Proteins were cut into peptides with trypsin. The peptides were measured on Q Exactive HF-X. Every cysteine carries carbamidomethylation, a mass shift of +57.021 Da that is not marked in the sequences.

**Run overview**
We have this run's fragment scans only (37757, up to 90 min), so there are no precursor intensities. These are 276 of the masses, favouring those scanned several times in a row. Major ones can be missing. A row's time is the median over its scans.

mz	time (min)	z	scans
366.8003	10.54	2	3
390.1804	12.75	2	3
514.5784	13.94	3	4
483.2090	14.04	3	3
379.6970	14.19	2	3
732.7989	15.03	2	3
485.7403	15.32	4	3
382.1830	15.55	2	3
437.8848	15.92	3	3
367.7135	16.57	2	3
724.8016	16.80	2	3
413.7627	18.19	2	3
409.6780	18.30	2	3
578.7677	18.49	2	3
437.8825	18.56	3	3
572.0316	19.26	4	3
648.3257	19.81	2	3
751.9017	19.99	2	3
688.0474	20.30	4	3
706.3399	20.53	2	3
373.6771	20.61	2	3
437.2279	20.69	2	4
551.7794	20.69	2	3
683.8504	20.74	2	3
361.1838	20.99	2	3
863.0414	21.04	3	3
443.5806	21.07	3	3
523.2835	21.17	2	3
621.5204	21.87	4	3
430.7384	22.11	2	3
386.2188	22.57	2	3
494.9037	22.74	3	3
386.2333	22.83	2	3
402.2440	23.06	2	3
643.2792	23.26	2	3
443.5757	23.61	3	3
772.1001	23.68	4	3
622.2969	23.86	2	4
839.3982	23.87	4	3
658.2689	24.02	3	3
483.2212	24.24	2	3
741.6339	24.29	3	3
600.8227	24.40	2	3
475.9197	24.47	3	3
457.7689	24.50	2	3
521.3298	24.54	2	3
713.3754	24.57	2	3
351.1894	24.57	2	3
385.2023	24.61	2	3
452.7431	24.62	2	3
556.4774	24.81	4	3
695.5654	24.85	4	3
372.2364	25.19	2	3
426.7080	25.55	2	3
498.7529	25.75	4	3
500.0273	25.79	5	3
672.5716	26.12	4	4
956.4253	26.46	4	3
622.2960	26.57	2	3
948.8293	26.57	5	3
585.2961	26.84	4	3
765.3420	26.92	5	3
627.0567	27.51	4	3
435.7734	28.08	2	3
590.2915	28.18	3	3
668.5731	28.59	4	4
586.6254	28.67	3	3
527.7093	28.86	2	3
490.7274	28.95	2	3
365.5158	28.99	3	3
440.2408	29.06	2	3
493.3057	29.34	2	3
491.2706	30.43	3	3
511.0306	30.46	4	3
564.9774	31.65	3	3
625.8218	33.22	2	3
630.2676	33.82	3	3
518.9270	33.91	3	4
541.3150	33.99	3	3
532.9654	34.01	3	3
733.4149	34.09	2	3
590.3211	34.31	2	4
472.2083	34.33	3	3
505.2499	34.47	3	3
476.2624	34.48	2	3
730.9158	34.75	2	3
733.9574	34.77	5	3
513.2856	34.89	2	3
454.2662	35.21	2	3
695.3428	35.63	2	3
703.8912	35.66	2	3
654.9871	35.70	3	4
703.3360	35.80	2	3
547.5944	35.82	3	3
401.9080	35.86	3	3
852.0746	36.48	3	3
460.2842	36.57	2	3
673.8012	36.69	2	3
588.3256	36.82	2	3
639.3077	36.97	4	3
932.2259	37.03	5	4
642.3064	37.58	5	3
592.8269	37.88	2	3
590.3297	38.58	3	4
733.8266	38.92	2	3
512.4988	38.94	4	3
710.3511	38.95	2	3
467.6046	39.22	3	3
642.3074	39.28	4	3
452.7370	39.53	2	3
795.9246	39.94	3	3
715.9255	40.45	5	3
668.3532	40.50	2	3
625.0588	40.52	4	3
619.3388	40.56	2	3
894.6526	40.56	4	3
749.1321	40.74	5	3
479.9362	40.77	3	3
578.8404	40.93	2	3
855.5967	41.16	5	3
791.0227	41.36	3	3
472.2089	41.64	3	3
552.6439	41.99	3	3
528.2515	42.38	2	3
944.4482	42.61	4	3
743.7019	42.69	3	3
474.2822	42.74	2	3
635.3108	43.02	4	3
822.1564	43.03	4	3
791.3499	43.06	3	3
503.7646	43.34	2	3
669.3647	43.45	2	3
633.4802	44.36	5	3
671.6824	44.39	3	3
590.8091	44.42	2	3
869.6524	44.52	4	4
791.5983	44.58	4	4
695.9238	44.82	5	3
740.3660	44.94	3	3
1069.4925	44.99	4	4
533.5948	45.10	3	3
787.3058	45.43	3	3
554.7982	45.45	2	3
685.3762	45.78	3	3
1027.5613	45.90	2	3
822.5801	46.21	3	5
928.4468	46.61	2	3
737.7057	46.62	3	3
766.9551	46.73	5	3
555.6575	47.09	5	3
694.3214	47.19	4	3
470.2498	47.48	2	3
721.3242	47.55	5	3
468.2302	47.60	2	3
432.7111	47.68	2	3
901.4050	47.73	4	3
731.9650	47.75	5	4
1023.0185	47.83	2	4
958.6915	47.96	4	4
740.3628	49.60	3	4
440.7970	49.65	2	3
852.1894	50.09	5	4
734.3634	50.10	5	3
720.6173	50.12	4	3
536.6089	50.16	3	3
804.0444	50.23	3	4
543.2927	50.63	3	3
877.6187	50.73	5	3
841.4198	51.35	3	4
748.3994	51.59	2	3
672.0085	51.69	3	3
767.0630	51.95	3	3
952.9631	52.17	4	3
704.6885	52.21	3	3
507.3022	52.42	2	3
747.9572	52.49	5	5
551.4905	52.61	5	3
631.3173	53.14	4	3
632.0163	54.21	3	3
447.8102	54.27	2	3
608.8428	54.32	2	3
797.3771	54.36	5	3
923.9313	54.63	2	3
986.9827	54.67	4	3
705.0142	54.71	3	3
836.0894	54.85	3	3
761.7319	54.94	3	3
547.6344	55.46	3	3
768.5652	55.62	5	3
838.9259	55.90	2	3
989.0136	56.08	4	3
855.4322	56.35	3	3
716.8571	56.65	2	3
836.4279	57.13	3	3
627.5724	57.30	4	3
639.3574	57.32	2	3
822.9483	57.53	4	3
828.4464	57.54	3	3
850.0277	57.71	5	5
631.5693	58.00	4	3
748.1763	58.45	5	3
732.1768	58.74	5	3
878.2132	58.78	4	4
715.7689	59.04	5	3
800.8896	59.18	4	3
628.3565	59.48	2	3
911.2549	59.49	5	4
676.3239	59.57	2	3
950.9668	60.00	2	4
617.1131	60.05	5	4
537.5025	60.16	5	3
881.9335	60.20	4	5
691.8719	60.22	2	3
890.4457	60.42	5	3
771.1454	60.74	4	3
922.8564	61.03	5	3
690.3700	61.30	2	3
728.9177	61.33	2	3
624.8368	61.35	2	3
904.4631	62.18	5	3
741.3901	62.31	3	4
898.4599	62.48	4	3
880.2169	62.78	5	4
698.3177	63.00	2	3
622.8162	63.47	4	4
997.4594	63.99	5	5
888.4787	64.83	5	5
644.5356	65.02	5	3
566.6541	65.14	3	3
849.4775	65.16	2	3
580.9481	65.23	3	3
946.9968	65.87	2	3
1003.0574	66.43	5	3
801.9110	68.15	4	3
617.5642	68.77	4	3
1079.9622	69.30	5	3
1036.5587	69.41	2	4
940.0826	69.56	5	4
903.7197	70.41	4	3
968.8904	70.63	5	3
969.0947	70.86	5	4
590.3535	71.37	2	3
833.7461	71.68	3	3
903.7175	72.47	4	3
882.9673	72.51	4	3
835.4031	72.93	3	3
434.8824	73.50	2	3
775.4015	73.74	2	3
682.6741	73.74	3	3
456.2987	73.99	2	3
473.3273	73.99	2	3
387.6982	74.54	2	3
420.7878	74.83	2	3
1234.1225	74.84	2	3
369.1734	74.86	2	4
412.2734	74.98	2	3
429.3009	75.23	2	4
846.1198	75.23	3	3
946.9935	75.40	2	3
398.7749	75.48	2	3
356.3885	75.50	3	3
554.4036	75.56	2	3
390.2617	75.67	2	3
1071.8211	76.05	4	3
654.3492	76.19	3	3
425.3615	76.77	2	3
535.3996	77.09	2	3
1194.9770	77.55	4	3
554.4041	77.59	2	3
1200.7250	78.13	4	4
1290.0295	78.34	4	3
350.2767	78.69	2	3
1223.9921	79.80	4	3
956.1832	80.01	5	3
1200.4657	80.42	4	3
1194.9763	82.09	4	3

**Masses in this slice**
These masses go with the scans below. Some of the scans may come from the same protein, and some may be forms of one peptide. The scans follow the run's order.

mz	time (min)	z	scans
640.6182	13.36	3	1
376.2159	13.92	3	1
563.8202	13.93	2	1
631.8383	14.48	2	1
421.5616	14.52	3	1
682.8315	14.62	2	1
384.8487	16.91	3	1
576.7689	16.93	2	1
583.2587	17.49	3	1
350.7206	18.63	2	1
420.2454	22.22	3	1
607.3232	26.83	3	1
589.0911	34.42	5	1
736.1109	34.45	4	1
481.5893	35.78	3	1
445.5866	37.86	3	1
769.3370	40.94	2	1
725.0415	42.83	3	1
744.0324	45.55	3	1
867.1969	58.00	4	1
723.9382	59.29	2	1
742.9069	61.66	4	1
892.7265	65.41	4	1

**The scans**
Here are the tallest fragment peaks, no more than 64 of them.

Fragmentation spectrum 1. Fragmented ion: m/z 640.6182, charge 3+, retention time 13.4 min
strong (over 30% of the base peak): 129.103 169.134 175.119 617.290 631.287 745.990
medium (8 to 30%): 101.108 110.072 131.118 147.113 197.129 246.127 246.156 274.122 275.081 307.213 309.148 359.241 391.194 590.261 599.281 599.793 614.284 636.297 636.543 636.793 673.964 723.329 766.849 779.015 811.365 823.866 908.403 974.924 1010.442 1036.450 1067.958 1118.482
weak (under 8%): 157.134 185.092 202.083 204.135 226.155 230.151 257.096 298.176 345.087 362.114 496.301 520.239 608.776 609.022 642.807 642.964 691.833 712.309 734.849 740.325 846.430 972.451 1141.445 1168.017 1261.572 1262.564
Matches:
1. LCNSPSPQM(+15.99)NGKPCEGK	high
Interpreted peaks:
101.11 Imm-K
129.10 y1-H2O
147.11 y1
204.14 y2
246.13 a2
274.12 b2
590.26 y5
631.29 y11²⁺
723.33 y13²⁺
734.85 y14-CH4SO²⁺
766.85 y14²⁺
823.87 y15²⁺
972.45 y9-CH4SO
1036.45 y9
1261.57 y11

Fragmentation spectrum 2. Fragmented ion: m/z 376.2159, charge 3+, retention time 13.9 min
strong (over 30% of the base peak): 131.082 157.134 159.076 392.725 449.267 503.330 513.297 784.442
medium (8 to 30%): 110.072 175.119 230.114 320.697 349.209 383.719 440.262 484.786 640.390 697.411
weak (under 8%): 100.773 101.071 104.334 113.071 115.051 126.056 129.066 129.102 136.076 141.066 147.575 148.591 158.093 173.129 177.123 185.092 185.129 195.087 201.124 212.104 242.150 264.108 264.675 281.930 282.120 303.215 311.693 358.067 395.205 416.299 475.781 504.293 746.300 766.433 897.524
Matches:
1. TGAISGHSLKR	high
Interpreted peaks:
101.07 internal-GA-CO
110.07 Imm-H
129.07 internal-GA
131.08 a2
141.07 b2-H2O
157.13 internal-AI-CO
158.09 y1-NH3
159.08 b2
173.13 internal-IS-CO
175.12 y1
185.13 internal-AI
195.09 internal-GH
201.12 internal-IS
212.10 b3-H2O
230.11 b3
242.15 internal-GAI
264.11 internal-SGH-H2O
282.12 internal-SGH
303.22 y2
311.69 y5-H2O²⁺
320.70 y5²⁺
349.21 y6²⁺
383.72 y7-H2O²⁺
392.73 y7²⁺
395.21 internal-ISGH
416.30 y3
440.26 y8-H2O²⁺
449.27 y8²⁺
475.78 y9-H2O²⁺
484.79 y9²⁺
503.33 y4
504.29 y10-H2O²⁺
513.30 y10²⁺
640.39 y5
697.41 y6
766.43 y7-H2O
784.44 y7
897.52 y8

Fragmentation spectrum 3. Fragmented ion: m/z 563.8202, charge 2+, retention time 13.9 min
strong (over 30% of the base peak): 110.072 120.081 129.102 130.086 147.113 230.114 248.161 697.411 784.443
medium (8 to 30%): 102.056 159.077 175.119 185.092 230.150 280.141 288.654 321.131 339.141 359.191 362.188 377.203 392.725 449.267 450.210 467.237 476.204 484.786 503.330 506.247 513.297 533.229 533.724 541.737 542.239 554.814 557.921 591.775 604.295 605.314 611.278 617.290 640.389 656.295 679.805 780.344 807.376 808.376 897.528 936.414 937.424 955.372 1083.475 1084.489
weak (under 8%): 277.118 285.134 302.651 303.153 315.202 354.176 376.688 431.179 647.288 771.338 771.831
Same neutral mass as scan 2, at another charge and at about the same time. Shared peaks include scan 2's y5, y6, y7, y7²⁺, y8, y8²⁺, y9²⁺ and y10²⁺.
Matches:
1. TGAISGHSLKR	high
Interpreted peaks:
110.07 Imm-H
159.08 b2
175.12 y1
230.11 b3
392.73 y7²⁺
449.27 y8²⁺
484.79 y9²⁺
503.33 y4
513.30 y10²⁺
554.81 p-H2O²⁺
640.39 y5
697.41 y6
784.44 y7
897.53 y8
Probably mixed in: KSNHHFESDVEETK, charge 3, m/z 562.93; its peaks: y1 147.11, y2 248.16, y3 377.20, b4 467.24, y4 506.25, b5 604.30, y5 605.31, y7 807.38, y8 936.41

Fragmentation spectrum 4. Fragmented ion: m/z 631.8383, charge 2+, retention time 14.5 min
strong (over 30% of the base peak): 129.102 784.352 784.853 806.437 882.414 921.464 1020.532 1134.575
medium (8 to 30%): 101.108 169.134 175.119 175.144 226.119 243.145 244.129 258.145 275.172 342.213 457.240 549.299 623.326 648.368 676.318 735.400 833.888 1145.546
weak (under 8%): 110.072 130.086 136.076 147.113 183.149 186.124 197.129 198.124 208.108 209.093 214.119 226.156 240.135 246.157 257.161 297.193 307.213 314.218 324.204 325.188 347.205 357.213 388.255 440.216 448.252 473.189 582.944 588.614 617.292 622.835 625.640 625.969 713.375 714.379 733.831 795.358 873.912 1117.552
Matches:
1. KNVDASVTTTAR	high
Interpreted peaks:
101.11 a1
175.12 y1
186.12 internal-NV-CO
214.12 internal-NV
226.12 b2-NH3
240.14 internal-ASV-H2O
243.15 b2
246.16 y2
258.15 internal-ASV
314.22 a3
324.20 b3-H2O
325.19 b3-NH3
342.21 b3
347.21 y3
440.22 b4-NH3
448.25 y4
457.24 b4
549.30 y5
622.84 p-H2O²⁺
623.33 p-NH3²⁺
648.37 y6
714.38 b7
735.40 y7
806.44 y8
921.46 y9
1020.53 y10
1117.55 y11-NH3
1134.58 y11

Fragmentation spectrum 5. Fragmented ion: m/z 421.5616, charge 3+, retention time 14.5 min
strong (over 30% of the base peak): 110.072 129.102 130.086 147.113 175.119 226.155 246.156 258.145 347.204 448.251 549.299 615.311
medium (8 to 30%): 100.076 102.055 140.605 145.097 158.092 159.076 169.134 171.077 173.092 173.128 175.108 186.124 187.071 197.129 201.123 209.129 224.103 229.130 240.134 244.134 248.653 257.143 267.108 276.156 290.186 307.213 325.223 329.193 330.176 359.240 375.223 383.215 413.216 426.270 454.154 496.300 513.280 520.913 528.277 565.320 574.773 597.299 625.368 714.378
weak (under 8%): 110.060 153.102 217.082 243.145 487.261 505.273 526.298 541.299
The same neutral mass as scan 4, at another charge and at about the same time. Recurring here: that scan's b2, b7, y1, y2, y3, y4 and y5.
Matches:
1. KNVDASVTTTAR	high
Interpreted peaks:
158.09 y1-NH3
175.12 y1
229.13 y2-NH3
240.13 internal-ASV-H2O
243.15 b2
246.16 y2
258.15 internal-ASV
329.19 y3-H2O
330.18 y3-NH3
347.20 y3
448.25 y4
528.28 b5
549.30 y5
597.30 b6-H2O
615.31 b6
714.38 b7

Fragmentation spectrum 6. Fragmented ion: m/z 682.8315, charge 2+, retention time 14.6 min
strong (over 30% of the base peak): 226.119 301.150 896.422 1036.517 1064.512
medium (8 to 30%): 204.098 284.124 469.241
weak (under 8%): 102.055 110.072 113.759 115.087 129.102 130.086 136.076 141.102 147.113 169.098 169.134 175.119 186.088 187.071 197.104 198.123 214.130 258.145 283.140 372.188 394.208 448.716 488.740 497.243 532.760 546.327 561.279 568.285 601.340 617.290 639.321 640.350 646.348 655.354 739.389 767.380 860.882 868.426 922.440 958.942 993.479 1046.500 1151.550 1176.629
Matches:
1. GRPQEAGAEPAPQG	high
Interpreted peaks:
102.06 Imm-E
141.10 internal-PA-CO
169.10 internal-PA
186.09 y2-H2O
187.07 y2-NH3
197.10 b2-NH3
198.12 internal-PQ-CO
204.10 y2
214.13 b2
226.12 internal-PQ
283.14 y3-H2O
284.12 y3-NH3
301.15 y3
372.19 y4
394.21 internal-PAPQ
448.72 b9²⁺
469.24 y5
497.24 b10²⁺
532.76 b11²⁺
568.29 b5
639.32 b6
739.39 a8
767.38 b8
868.43 a9
896.42 b9
993.48 b10
1036.52 a11
1046.50 b11-H2O
1064.51 b11

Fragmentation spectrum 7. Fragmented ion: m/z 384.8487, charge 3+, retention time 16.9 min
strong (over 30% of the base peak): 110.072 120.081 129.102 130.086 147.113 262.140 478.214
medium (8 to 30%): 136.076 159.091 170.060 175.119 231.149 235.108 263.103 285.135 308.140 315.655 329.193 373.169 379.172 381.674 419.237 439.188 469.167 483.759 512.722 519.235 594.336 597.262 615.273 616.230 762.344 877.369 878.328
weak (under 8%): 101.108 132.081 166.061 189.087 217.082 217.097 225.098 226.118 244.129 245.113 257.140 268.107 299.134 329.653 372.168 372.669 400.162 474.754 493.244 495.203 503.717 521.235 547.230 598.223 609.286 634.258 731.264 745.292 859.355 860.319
Matches:
1. KFDFHSEDK	high
Interpreted peaks:
101.11 a1
110.07 Imm-H
120.08 Imm-F
129.10 y1-H2O
130.09 y1-NH3
147.11 y1
189.09 internal-SE-CO
217.08 internal-SE
225.10 internal-HS
235.11 internal-FD-CO
244.13 y2-H2O
245.11 y2-NH3
257.14 internal-FH-CO
262.14 y2
263.10 internal-FD
285.14 internal-FH
299.13 y5-H2O²⁺
308.14 y5²⁺
329.65 b5-NH3²⁺
372.17 internal-FHS
372.67 y6-H2O²⁺
373.17 y3-H2O
379.17 p-NH3³⁺
381.67 y6²⁺
400.16 internal-DFH
439.19 y7²⁺
469.17 internal-HSED
478.21 y4
495.20 b8-NH3²⁺
503.72 b8²⁺
512.72 y8²⁺
521.24 b4-NH3
547.23 internal-FDFH
597.26 y5-H2O
615.27 y5
859.36 y7-H2O
877.37 y7

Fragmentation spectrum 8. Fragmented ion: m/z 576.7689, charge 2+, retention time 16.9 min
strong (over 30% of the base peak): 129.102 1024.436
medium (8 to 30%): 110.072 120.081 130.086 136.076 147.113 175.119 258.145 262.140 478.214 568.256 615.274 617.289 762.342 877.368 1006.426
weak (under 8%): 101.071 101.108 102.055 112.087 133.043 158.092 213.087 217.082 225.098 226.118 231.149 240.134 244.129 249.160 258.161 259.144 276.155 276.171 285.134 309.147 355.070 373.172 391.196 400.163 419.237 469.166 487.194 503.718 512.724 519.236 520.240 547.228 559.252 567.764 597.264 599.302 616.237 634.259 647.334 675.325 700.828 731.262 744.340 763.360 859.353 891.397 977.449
Same neutral mass as scan 7, in a different charge state and at about the same time. The peaks in common include that scan's b8²⁺, y1, y2, y4, y5, y7 and y8²⁺.
Matches:
1. KFDFHSEDK	high
Interpreted peaks:
101.11 a1
102.06 Imm-E
110.07 Imm-H
120.08 Imm-F
129.10 y1-H2O
130.09 y1-NH3
147.11 y1
217.08 internal-SE
225.10 internal-HS
244.13 y2-H2O
258.16 b2-H2O
259.14 b2-NH3
262.14 y2
276.17 b2
285.13 internal-FH
373.17 y3-H2O
391.20 b3
400.16 internal-DFH
469.17 internal-HSED
478.21 y4
487.19 internal-DFHS
503.72 b8²⁺
512.72 y8²⁺
547.23 internal-FDFH
567.76 p-H2O²⁺
568.26 p-NH3²⁺
597.26 y5-H2O
615.27 y5
647.33 a5
675.33 b5
744.34 b6-H2O
859.35 y7-H2O
877.37 y7
891.40 b7
1006.43 b8
1024.44 y8

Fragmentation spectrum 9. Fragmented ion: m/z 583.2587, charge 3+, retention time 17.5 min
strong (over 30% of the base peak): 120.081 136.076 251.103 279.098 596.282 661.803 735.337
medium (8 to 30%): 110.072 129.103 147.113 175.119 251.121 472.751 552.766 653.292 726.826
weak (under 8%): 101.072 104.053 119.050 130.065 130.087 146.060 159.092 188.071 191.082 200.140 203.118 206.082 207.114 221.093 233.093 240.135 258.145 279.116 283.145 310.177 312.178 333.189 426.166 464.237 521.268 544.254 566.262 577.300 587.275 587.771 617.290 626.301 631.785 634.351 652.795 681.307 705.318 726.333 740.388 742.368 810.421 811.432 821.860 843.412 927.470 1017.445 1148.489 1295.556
Matches:
1. DYFMSCPNRGHAHR	high
Interpreted peaks:
104.05 Imm-M
110.07 Imm-H
120.08 Imm-F
136.08 Imm-Y
175.12 y1
251.10 a2
251.12 internal-FM-CO
279.10 b2
279.12 internal-FM
312.18 y2
426.17 b3
464.24 y8-NH3²⁺
472.75 y8²⁺
544.25 y9-NH3²⁺
552.77 y9²⁺
577.30 y5
587.28 y10-H2O²⁺
587.77 y10-NH3²⁺
596.28 y10²⁺
652.80 y11-H2O²⁺
653.29 y11-NH3²⁺
661.80 y11²⁺
726.33 y12-H2O²⁺
726.83 y12-NH3²⁺
735.34 y12²⁺
927.47 y8-NH3

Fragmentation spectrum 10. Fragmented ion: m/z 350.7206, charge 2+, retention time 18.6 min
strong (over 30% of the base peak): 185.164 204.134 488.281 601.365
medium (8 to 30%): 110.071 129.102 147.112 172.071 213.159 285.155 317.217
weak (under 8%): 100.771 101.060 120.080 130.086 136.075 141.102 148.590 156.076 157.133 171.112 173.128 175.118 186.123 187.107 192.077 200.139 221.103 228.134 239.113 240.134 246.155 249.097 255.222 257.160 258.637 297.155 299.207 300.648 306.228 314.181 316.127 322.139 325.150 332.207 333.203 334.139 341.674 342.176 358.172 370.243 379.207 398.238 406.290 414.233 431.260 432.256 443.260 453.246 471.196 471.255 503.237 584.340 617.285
Matches:
1. VIGNIGK	high
Interpreted peaks:
129.10 y1-H2O
130.09 y1-NH3
147.11 y1
171.11 internal-IG
172.07 internal-GN
185.16 a2
186.12 y2-H2O
187.11 y2-NH3
200.14 internal-NI-CO
204.13 y2
213.16 b2
228.13 internal-NI
285.16 internal-IGN
299.21 y3-H2O
317.22 y3
342.18 internal-GNIG
398.24 internal-IGNI
414.23 y4-NH3
431.26 y4
471.26 y5-NH3
488.28 y5
584.34 y6-NH3
601.37 y6

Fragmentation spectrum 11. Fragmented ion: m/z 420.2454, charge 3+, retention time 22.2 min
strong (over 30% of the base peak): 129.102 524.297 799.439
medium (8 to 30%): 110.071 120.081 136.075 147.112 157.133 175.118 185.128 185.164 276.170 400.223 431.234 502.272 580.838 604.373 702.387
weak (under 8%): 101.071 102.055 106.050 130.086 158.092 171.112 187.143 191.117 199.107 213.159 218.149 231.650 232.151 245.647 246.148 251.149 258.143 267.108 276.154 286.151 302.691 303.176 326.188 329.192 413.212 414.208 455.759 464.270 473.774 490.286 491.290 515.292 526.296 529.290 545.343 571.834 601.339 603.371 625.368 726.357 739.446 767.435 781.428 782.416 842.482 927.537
Matches:
1. IAFKPTVAQQR	high
Interpreted peaks:
101.07 Imm-Q
120.08 Imm-F
157.13 a2
158.09 y1-NH3
175.12 y1
185.13 b2
286.15 y2-NH3
303.18 y2
400.22 y7²⁺
414.21 y3-NH3
431.23 y3
455.76 y8-NH3²⁺
464.27 y8²⁺
502.27 y4
529.29 y9-NH3²⁺
601.34 y5
702.39 y6
739.45 b7-H2O
781.43 y7-H2O
782.42 y7-NH3
799.44 y7
927.54 y8

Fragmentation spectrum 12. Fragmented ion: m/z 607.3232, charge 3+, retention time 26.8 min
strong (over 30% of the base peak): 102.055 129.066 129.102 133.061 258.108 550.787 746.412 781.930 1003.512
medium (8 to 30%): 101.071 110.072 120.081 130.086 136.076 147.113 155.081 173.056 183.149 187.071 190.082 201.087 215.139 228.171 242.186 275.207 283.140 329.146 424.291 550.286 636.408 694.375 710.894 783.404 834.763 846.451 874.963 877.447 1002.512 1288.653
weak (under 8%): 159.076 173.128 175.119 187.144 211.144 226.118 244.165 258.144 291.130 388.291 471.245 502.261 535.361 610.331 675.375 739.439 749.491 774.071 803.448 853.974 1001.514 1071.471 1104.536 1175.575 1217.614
Matches:
1. AGEAAAERDAEITFIKK	high
Interpreted peaks:
101.07 a2
102.06 Imm-E
120.08 Imm-F
129.07 b2
129.10 y1-H2O
130.09 y1-NH3
147.11 y1
258.11 b3
275.21 y2
329.15 b4
388.29 y3
535.36 y4
636.41 y5
675.38 y11²⁺
710.89 y12²⁺
746.41 y13²⁺
749.49 y6
781.93 y14²⁺
846.45 y15²⁺
874.96 y16²⁺
1071.47 b11

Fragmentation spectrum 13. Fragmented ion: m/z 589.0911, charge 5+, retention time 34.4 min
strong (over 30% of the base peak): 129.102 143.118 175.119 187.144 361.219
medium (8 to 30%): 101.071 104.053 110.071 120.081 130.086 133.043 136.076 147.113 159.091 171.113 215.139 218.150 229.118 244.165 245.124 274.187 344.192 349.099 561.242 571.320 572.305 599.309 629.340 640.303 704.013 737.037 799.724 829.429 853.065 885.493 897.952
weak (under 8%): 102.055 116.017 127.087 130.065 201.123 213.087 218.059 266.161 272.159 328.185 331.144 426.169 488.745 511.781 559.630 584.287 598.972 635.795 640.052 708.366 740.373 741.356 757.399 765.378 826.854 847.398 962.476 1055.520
Matches:
1. TLGLCGMVWEHKDGTAYHKQPWQAK	high
Interpreted peaks:
101.07 Imm-Q
102.06 Imm-E
104.05 Imm-M
110.07 Imm-H
129.10 y1-H2O
130.09 y1-NH3
133.04 Imm-C(cam)
136.08 Imm-Y
143.12 internal-LG-CO
147.11 y1
159.09 Imm-W
171.11 internal-LG
187.14 a2
201.12 y2-NH3
215.14 b2
218.06 internal-CG
218.15 y2
244.17 a3
266.16 internal-HK
272.16 b3
331.14 internal-GLC
349.10 internal-CGM
511.78 y8²⁺
584.29 b6-H2O
598.97 y15³⁺
599.31 y15³⁺ iso1
629.34 y5
704.01 y17³⁺
737.04 y18³⁺
740.37 y6-NH3
757.40 y6
765.38 y13²⁺
799.72 y20³⁺
829.43 y14²⁺
853.07 y21³⁺
885.49 y7
897.95 y15²⁺
962.48 y16²⁺
1055.52 y17²⁺

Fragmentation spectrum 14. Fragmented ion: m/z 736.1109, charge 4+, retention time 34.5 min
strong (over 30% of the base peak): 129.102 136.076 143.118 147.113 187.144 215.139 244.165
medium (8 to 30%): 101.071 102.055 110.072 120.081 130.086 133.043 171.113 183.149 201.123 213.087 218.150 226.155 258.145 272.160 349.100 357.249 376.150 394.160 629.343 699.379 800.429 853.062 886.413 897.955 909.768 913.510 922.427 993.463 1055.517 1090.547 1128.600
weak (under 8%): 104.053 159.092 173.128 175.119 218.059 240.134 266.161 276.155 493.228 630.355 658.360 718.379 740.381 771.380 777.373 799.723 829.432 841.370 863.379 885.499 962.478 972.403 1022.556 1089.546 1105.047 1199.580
The same neutral mass as scan 13, in a different charge state and at about the same time. Shared peaks include that scan's y5, y7, y14²⁺, y15²⁺, y16²⁺, y17²⁺, y20³⁺ and y21³⁺.
Matches:
1. TLGLCGMVWEHKDGTAYHKQPWQAK	high
Interpreted peaks:
101.07 Imm-Q
102.06 Imm-E
104.05 Imm-M
110.07 Imm-H
129.10 y1-H2O
130.09 y1-NH3
133.04 Imm-C(cam)
136.08 Imm-Y
143.12 internal-LG-CO
147.11 y1
159.09 Imm-W
171.11 internal-LG
187.14 a2
201.12 y2-NH3
215.14 b2
218.06 internal-CG
218.15 y2
244.17 a3
266.16 internal-HK
272.16 b3
349.10 internal-CGM
629.34 y5
799.72 y20³⁺
829.43 y14²⁺
853.06 y21³⁺
885.50 y7
897.96 y15²⁺
909.77 y23³⁺
962.48 y16²⁺
1022.56 y8
1055.52 y17²⁺
1105.05 y18²⁺

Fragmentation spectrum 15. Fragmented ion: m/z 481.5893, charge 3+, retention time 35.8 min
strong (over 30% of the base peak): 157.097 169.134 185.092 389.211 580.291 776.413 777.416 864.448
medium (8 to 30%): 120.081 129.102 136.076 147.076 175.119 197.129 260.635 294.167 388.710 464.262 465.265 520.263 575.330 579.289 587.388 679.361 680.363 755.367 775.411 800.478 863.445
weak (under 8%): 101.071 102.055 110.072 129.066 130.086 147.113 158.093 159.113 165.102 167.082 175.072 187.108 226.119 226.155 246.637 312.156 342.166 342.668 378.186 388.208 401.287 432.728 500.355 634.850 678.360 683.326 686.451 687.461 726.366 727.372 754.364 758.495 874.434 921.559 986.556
Matches:
1. SSGPQWPKPVFGR	fairly high
Interpreted peaks:
101.07 Imm-Q
120.08 Imm-F
147.08 a2
158.09 y1-NH3
175.07 b2
175.12 y1
575.33 y5
634.85 y11²⁺
678.36 y12²⁺
800.48 y7
986.56 y8

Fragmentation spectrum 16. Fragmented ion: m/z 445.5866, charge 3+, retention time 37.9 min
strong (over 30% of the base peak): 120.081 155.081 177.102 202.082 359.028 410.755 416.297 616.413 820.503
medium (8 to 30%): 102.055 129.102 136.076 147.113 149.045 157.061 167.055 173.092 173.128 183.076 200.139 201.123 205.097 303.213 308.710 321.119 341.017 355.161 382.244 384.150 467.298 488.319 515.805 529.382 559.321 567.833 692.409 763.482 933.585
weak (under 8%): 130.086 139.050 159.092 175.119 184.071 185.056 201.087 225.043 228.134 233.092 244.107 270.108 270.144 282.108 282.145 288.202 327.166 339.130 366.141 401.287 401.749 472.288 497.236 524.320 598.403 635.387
Matches:
1. EASNLGFSLLRK	high
Interpreted peaks:
102.06 a1
120.08 Imm-F
129.10 y1-H2O
130.09 y1-NH3
147.11 y1
173.09 a2
173.13 internal-SL-CO
177.10 internal-GF-CO
183.08 b2-H2O
184.07 internal-SN-H2O
200.14 y3-NH3²⁺
201.09 b2
201.12 internal-SL
202.08 internal-SN
205.10 internal-GF
228.13 internal-NL
270.11 b3-H2O
303.21 y2
308.71 y5²⁺
382.24 y6²⁺
384.15 b4-H2O
401.75 y7-H2O²⁺
410.76 y7²⁺
416.30 y3
467.30 y8²⁺
497.24 b5-H2O
515.81 y9-NH3²⁺
524.32 y9²⁺
529.38 y4
559.32 y10-NH3²⁺
567.83 y10²⁺
598.40 y5-H2O
616.41 y5
763.48 y6
820.50 y7
933.59 y8

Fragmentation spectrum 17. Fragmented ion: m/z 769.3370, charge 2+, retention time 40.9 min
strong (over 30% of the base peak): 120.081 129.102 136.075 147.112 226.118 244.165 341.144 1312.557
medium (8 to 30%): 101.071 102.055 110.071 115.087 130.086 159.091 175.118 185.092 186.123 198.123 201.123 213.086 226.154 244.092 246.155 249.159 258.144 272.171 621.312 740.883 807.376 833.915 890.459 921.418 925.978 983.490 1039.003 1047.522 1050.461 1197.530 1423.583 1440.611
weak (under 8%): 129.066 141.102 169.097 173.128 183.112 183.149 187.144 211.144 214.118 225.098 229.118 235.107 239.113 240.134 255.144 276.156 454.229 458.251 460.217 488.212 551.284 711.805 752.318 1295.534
Matches:
1. PQDFENGEYWPR	high
Interpreted peaks:
101.07 Imm-Q
102.06 Imm-E
120.08 Imm-F
136.08 Imm-Y
159.09 Imm-W
175.12 y1
198.12 a2
226.12 b2
244.09 internal-QD
255.14 y2-NH3
272.17 y2
341.14 b3
458.25 y3
460.22 a4
488.21 b4
621.31 y4
711.81 y11-H2O²⁺
807.38 y6
921.42 y7
1050.46 y8
1197.53 y9
1295.53 y10-NH3
1312.56 y10
1423.58 y11-NH3
1440.61 y11

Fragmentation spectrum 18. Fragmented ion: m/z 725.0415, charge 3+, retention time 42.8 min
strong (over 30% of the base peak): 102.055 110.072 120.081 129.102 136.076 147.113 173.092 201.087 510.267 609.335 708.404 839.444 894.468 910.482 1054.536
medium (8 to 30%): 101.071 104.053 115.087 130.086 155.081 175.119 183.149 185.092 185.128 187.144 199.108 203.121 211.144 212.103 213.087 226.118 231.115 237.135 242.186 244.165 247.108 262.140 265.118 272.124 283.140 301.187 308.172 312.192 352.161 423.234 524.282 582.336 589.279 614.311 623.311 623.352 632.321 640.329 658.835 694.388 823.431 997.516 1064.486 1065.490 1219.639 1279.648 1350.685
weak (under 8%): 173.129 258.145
Matches:
1. AEATTLHVAPQGSAMVVSTFR	high
Interpreted peaks:
101.07 Imm-Q
102.06 Imm-E
104.05 Imm-M
110.07 Imm-H
120.08 Imm-F
173.09 a2
175.12 y1
201.09 b2
203.12 internal-MV-CO
226.12 internal-PQ
231.12 internal-MV
237.14 internal-HV
272.12 b3
283.14 internal-PQG
308.17 internal-HVA
423.23 y3
510.27 y4
609.34 y5
623.31 b13-H2O²⁺
632.32 b13²⁺
640.33 y12²⁺
658.84 b14-H2O²⁺
708.40 y6
823.43 b8
839.44 y7
894.47 b9
910.48 y8
997.52 y9
1054.54 y10
1279.65 y12
1350.69 y13

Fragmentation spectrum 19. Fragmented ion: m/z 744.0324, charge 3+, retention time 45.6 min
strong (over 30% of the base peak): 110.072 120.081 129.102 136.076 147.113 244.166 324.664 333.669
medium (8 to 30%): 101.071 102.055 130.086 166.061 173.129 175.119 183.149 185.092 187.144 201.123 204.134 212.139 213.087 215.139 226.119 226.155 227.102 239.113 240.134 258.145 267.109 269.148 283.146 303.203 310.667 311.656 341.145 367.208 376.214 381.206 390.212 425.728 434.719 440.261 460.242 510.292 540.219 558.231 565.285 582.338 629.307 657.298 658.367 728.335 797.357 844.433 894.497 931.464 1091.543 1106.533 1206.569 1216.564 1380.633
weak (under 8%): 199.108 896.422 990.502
Matches:
1. RVDGHTLASSN(+0.98)TDFAFSLYK	fairly high
Interpreted peaks:
110.07 Imm-H
120.08 b2-NH3²⁺
129.10 y1-H2O
130.09 y1-NH3
136.08 Imm-Y
147.11 y1
173.13 internal-SL-CO
187.14 internal-TL-CO
201.12 internal-SL
215.14 internal-TL
239.11 internal-HT
283.15 b5²⁺
324.66 b6-H2O²⁺
333.67 b6²⁺
381.21 b7-H2O²⁺
390.21 b7²⁺
425.73 b8²⁺
460.24 b9-H2O²⁺
510.29 y4
565.29 b5
990.50 y8
1091.54 y9
1206.57 y10
1380.63 y12

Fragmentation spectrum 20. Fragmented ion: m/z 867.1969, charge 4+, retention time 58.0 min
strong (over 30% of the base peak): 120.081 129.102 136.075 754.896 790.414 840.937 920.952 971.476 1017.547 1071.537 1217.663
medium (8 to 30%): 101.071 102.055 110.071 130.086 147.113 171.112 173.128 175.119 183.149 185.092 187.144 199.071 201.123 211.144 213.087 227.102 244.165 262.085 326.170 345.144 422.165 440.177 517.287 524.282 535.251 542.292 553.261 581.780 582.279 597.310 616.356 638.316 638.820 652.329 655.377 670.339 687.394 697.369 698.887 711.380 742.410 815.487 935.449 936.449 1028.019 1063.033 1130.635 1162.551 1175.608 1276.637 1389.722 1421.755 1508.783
Matches:
1. ESGPSLVKPSQTLSLTCTASGFSLSDKAVGWVR	high
Interpreted peaks:
101.07 Imm-Q
102.06 a1
120.08 Imm-F
171.11 internal-AV
173.13 internal-SL-CO
175.12 y1
185.09 internal-PS
199.07 b2-H2O
201.12 internal-SL
262.09 internal-TC
440.18 b5-H2O
517.29 y4
553.26 b6-H2O
597.31 b12-H2O²⁺
616.36 y5
652.33 b7-H2O
670.34 b7
687.39 y6
697.37 b14-H2O²⁺
711.38 y13²⁺
754.90 y14²⁺
790.41 y15²⁺
815.49 y7
840.94 y16²⁺
920.95 y17²⁺
971.48 y18²⁺
1017.55 y9
1028.02 y19²⁺
1071.54 y20²⁺
1130.64 y10
1217.66 y11
1389.72 y26-H2O²⁺
1421.76 y13
1508.78 y14

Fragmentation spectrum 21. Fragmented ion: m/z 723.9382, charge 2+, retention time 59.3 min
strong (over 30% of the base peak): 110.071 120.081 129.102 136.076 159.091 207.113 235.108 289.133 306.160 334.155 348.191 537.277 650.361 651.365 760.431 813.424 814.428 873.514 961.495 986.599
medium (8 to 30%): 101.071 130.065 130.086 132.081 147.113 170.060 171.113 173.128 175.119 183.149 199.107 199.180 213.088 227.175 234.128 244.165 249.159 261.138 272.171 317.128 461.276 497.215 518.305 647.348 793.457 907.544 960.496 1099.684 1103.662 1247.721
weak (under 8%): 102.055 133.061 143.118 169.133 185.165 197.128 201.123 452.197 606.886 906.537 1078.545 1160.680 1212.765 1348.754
Matches:
1. SFLLLILEKNTR	high
Interpreted peaks:
102.06 Imm-E
120.08 Imm-F
175.12 y1
207.11 a2
235.11 b2
348.19 b3
461.28 b4
518.31 y4
606.89 y10²⁺
647.35 y5
760.43 y6
873.51 y7
986.60 y8
1099.68 y9
1212.77 y10

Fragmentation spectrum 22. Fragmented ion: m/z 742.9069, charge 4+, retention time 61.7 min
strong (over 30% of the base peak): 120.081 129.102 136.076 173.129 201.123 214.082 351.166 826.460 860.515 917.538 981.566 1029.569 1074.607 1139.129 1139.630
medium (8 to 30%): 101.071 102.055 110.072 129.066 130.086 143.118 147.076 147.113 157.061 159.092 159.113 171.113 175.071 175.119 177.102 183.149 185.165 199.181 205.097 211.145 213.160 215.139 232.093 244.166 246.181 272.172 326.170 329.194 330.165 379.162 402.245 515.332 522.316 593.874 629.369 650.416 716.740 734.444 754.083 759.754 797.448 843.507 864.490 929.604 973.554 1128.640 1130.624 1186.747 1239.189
Matches:
1. SSGFLSIEWQNPRPLKVGETLNLNLR	high
Interpreted peaks:
101.07 Imm-Q
102.06 Imm-E
120.08 Imm-F
147.08 a2
157.06 b2-H2O
159.09 Imm-W
173.13 internal-LS-CO
175.07 b2
175.12 y1
177.10 internal-GF-CO
183.15 internal-PL-CO
201.12 internal-LS
205.10 internal-GF
211.15 internal-PL
214.08 b3-H2O
215.14 internal-TL
232.09 b3
330.17 internal-SIE
351.17 a4
379.16 b4
402.25 y3
515.33 y4
629.37 y5
716.74 y18³⁺
759.75 y19³⁺
797.45 y20³⁺
826.46 y21³⁺
843.51 y7
860.52 y15²⁺
917.54 y16²⁺
981.57 y17²⁺
1029.57 y9
1074.61 y18²⁺
1128.64 y10
1130.62 y19-NH3²⁺
1139.13 y19²⁺
1139.63 y19²⁺ iso1
1239.19 y21²⁺

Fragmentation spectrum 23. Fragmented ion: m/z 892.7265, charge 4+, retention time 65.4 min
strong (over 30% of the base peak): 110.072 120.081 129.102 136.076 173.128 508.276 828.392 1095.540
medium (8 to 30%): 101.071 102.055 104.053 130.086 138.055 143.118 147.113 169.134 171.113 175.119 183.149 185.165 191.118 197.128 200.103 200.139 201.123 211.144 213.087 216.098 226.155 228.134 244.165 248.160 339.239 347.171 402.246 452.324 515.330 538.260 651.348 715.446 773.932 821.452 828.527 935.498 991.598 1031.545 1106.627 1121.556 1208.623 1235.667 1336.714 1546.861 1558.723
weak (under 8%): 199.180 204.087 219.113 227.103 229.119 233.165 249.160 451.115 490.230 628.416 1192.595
Matches:
1. SIEAHIGINGEANLDFLNIPLKIPEM(+15.99)TLPYTK	fairly high
Interpreted peaks:
102.06 Imm-E
104.05 Imm-M
110.07 Imm-H
120.08 Imm-F
129.10 y1-H2O
130.09 y1-NH3
136.08 Imm-Y
143.12 internal-IG-CO
147.11 y1
171.11 internal-IG
173.13 a2
183.15 internal-IP-CO
200.14 internal-IN-CO
201.12 b2
211.14 internal-IP
227.10 internal-PE
228.13 internal-IN
229.12 internal-LD
248.16 y2
339.24 internal-PLK
452.32 internal-IPLK
490.23 internal-NLDF
508.28 y4
538.26 b5
651.35 b6
773.93 y13²⁺
821.45 b8
935.50 b9
1031.55 y9-CH4SO
1095.54 y9
1121.56 b11
1192.60 b12
1208.62 y10
1336.71 y11
1546.86 y13

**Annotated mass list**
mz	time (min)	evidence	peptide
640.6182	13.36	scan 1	LCNSPSPQM(+15.99)NGKPCEGK
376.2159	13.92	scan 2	TGAISGHSLKR
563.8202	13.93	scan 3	TGAISGHSLKR
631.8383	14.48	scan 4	KNVDASVTTTAR
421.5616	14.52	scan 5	KNVDASVTTTAR
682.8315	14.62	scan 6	GRPQEAGAEPAPQG
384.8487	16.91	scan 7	KFDFHSEDK
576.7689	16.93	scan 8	KFDFHSEDK
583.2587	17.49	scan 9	DYFMSCPNRGHAHR
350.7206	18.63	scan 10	VIGNIGK
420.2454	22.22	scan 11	IAFKPTVAQQR
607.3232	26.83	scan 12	AGEAAAERDAEITFIKK
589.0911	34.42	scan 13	TLGLCGMVWEHKDGTAYHKQPWQAK
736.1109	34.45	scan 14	TLGLCGMVWEHKDGTAYHKQPWQAK
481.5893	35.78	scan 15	SSGPQWPKPVFGR
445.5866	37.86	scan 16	EASNLGFSLLRK
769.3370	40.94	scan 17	PQDFENGEYWPR
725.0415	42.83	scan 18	AEATTLHVAPQGSAMVVSTFR
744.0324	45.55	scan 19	RVDGHTLASSN(+0.98)TDFAFSLYK
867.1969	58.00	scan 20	ESGPSLVKPSQTLSLTCTASGFSLSDKAVGWVR
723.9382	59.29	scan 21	SFLLLILEKNTR
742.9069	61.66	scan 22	SSGFLSIEWQNPRPLKVGETLNLNLR
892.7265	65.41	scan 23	SIEAHIGINGEANLDFLNIPLKIPEM(+15.99)TLPYTK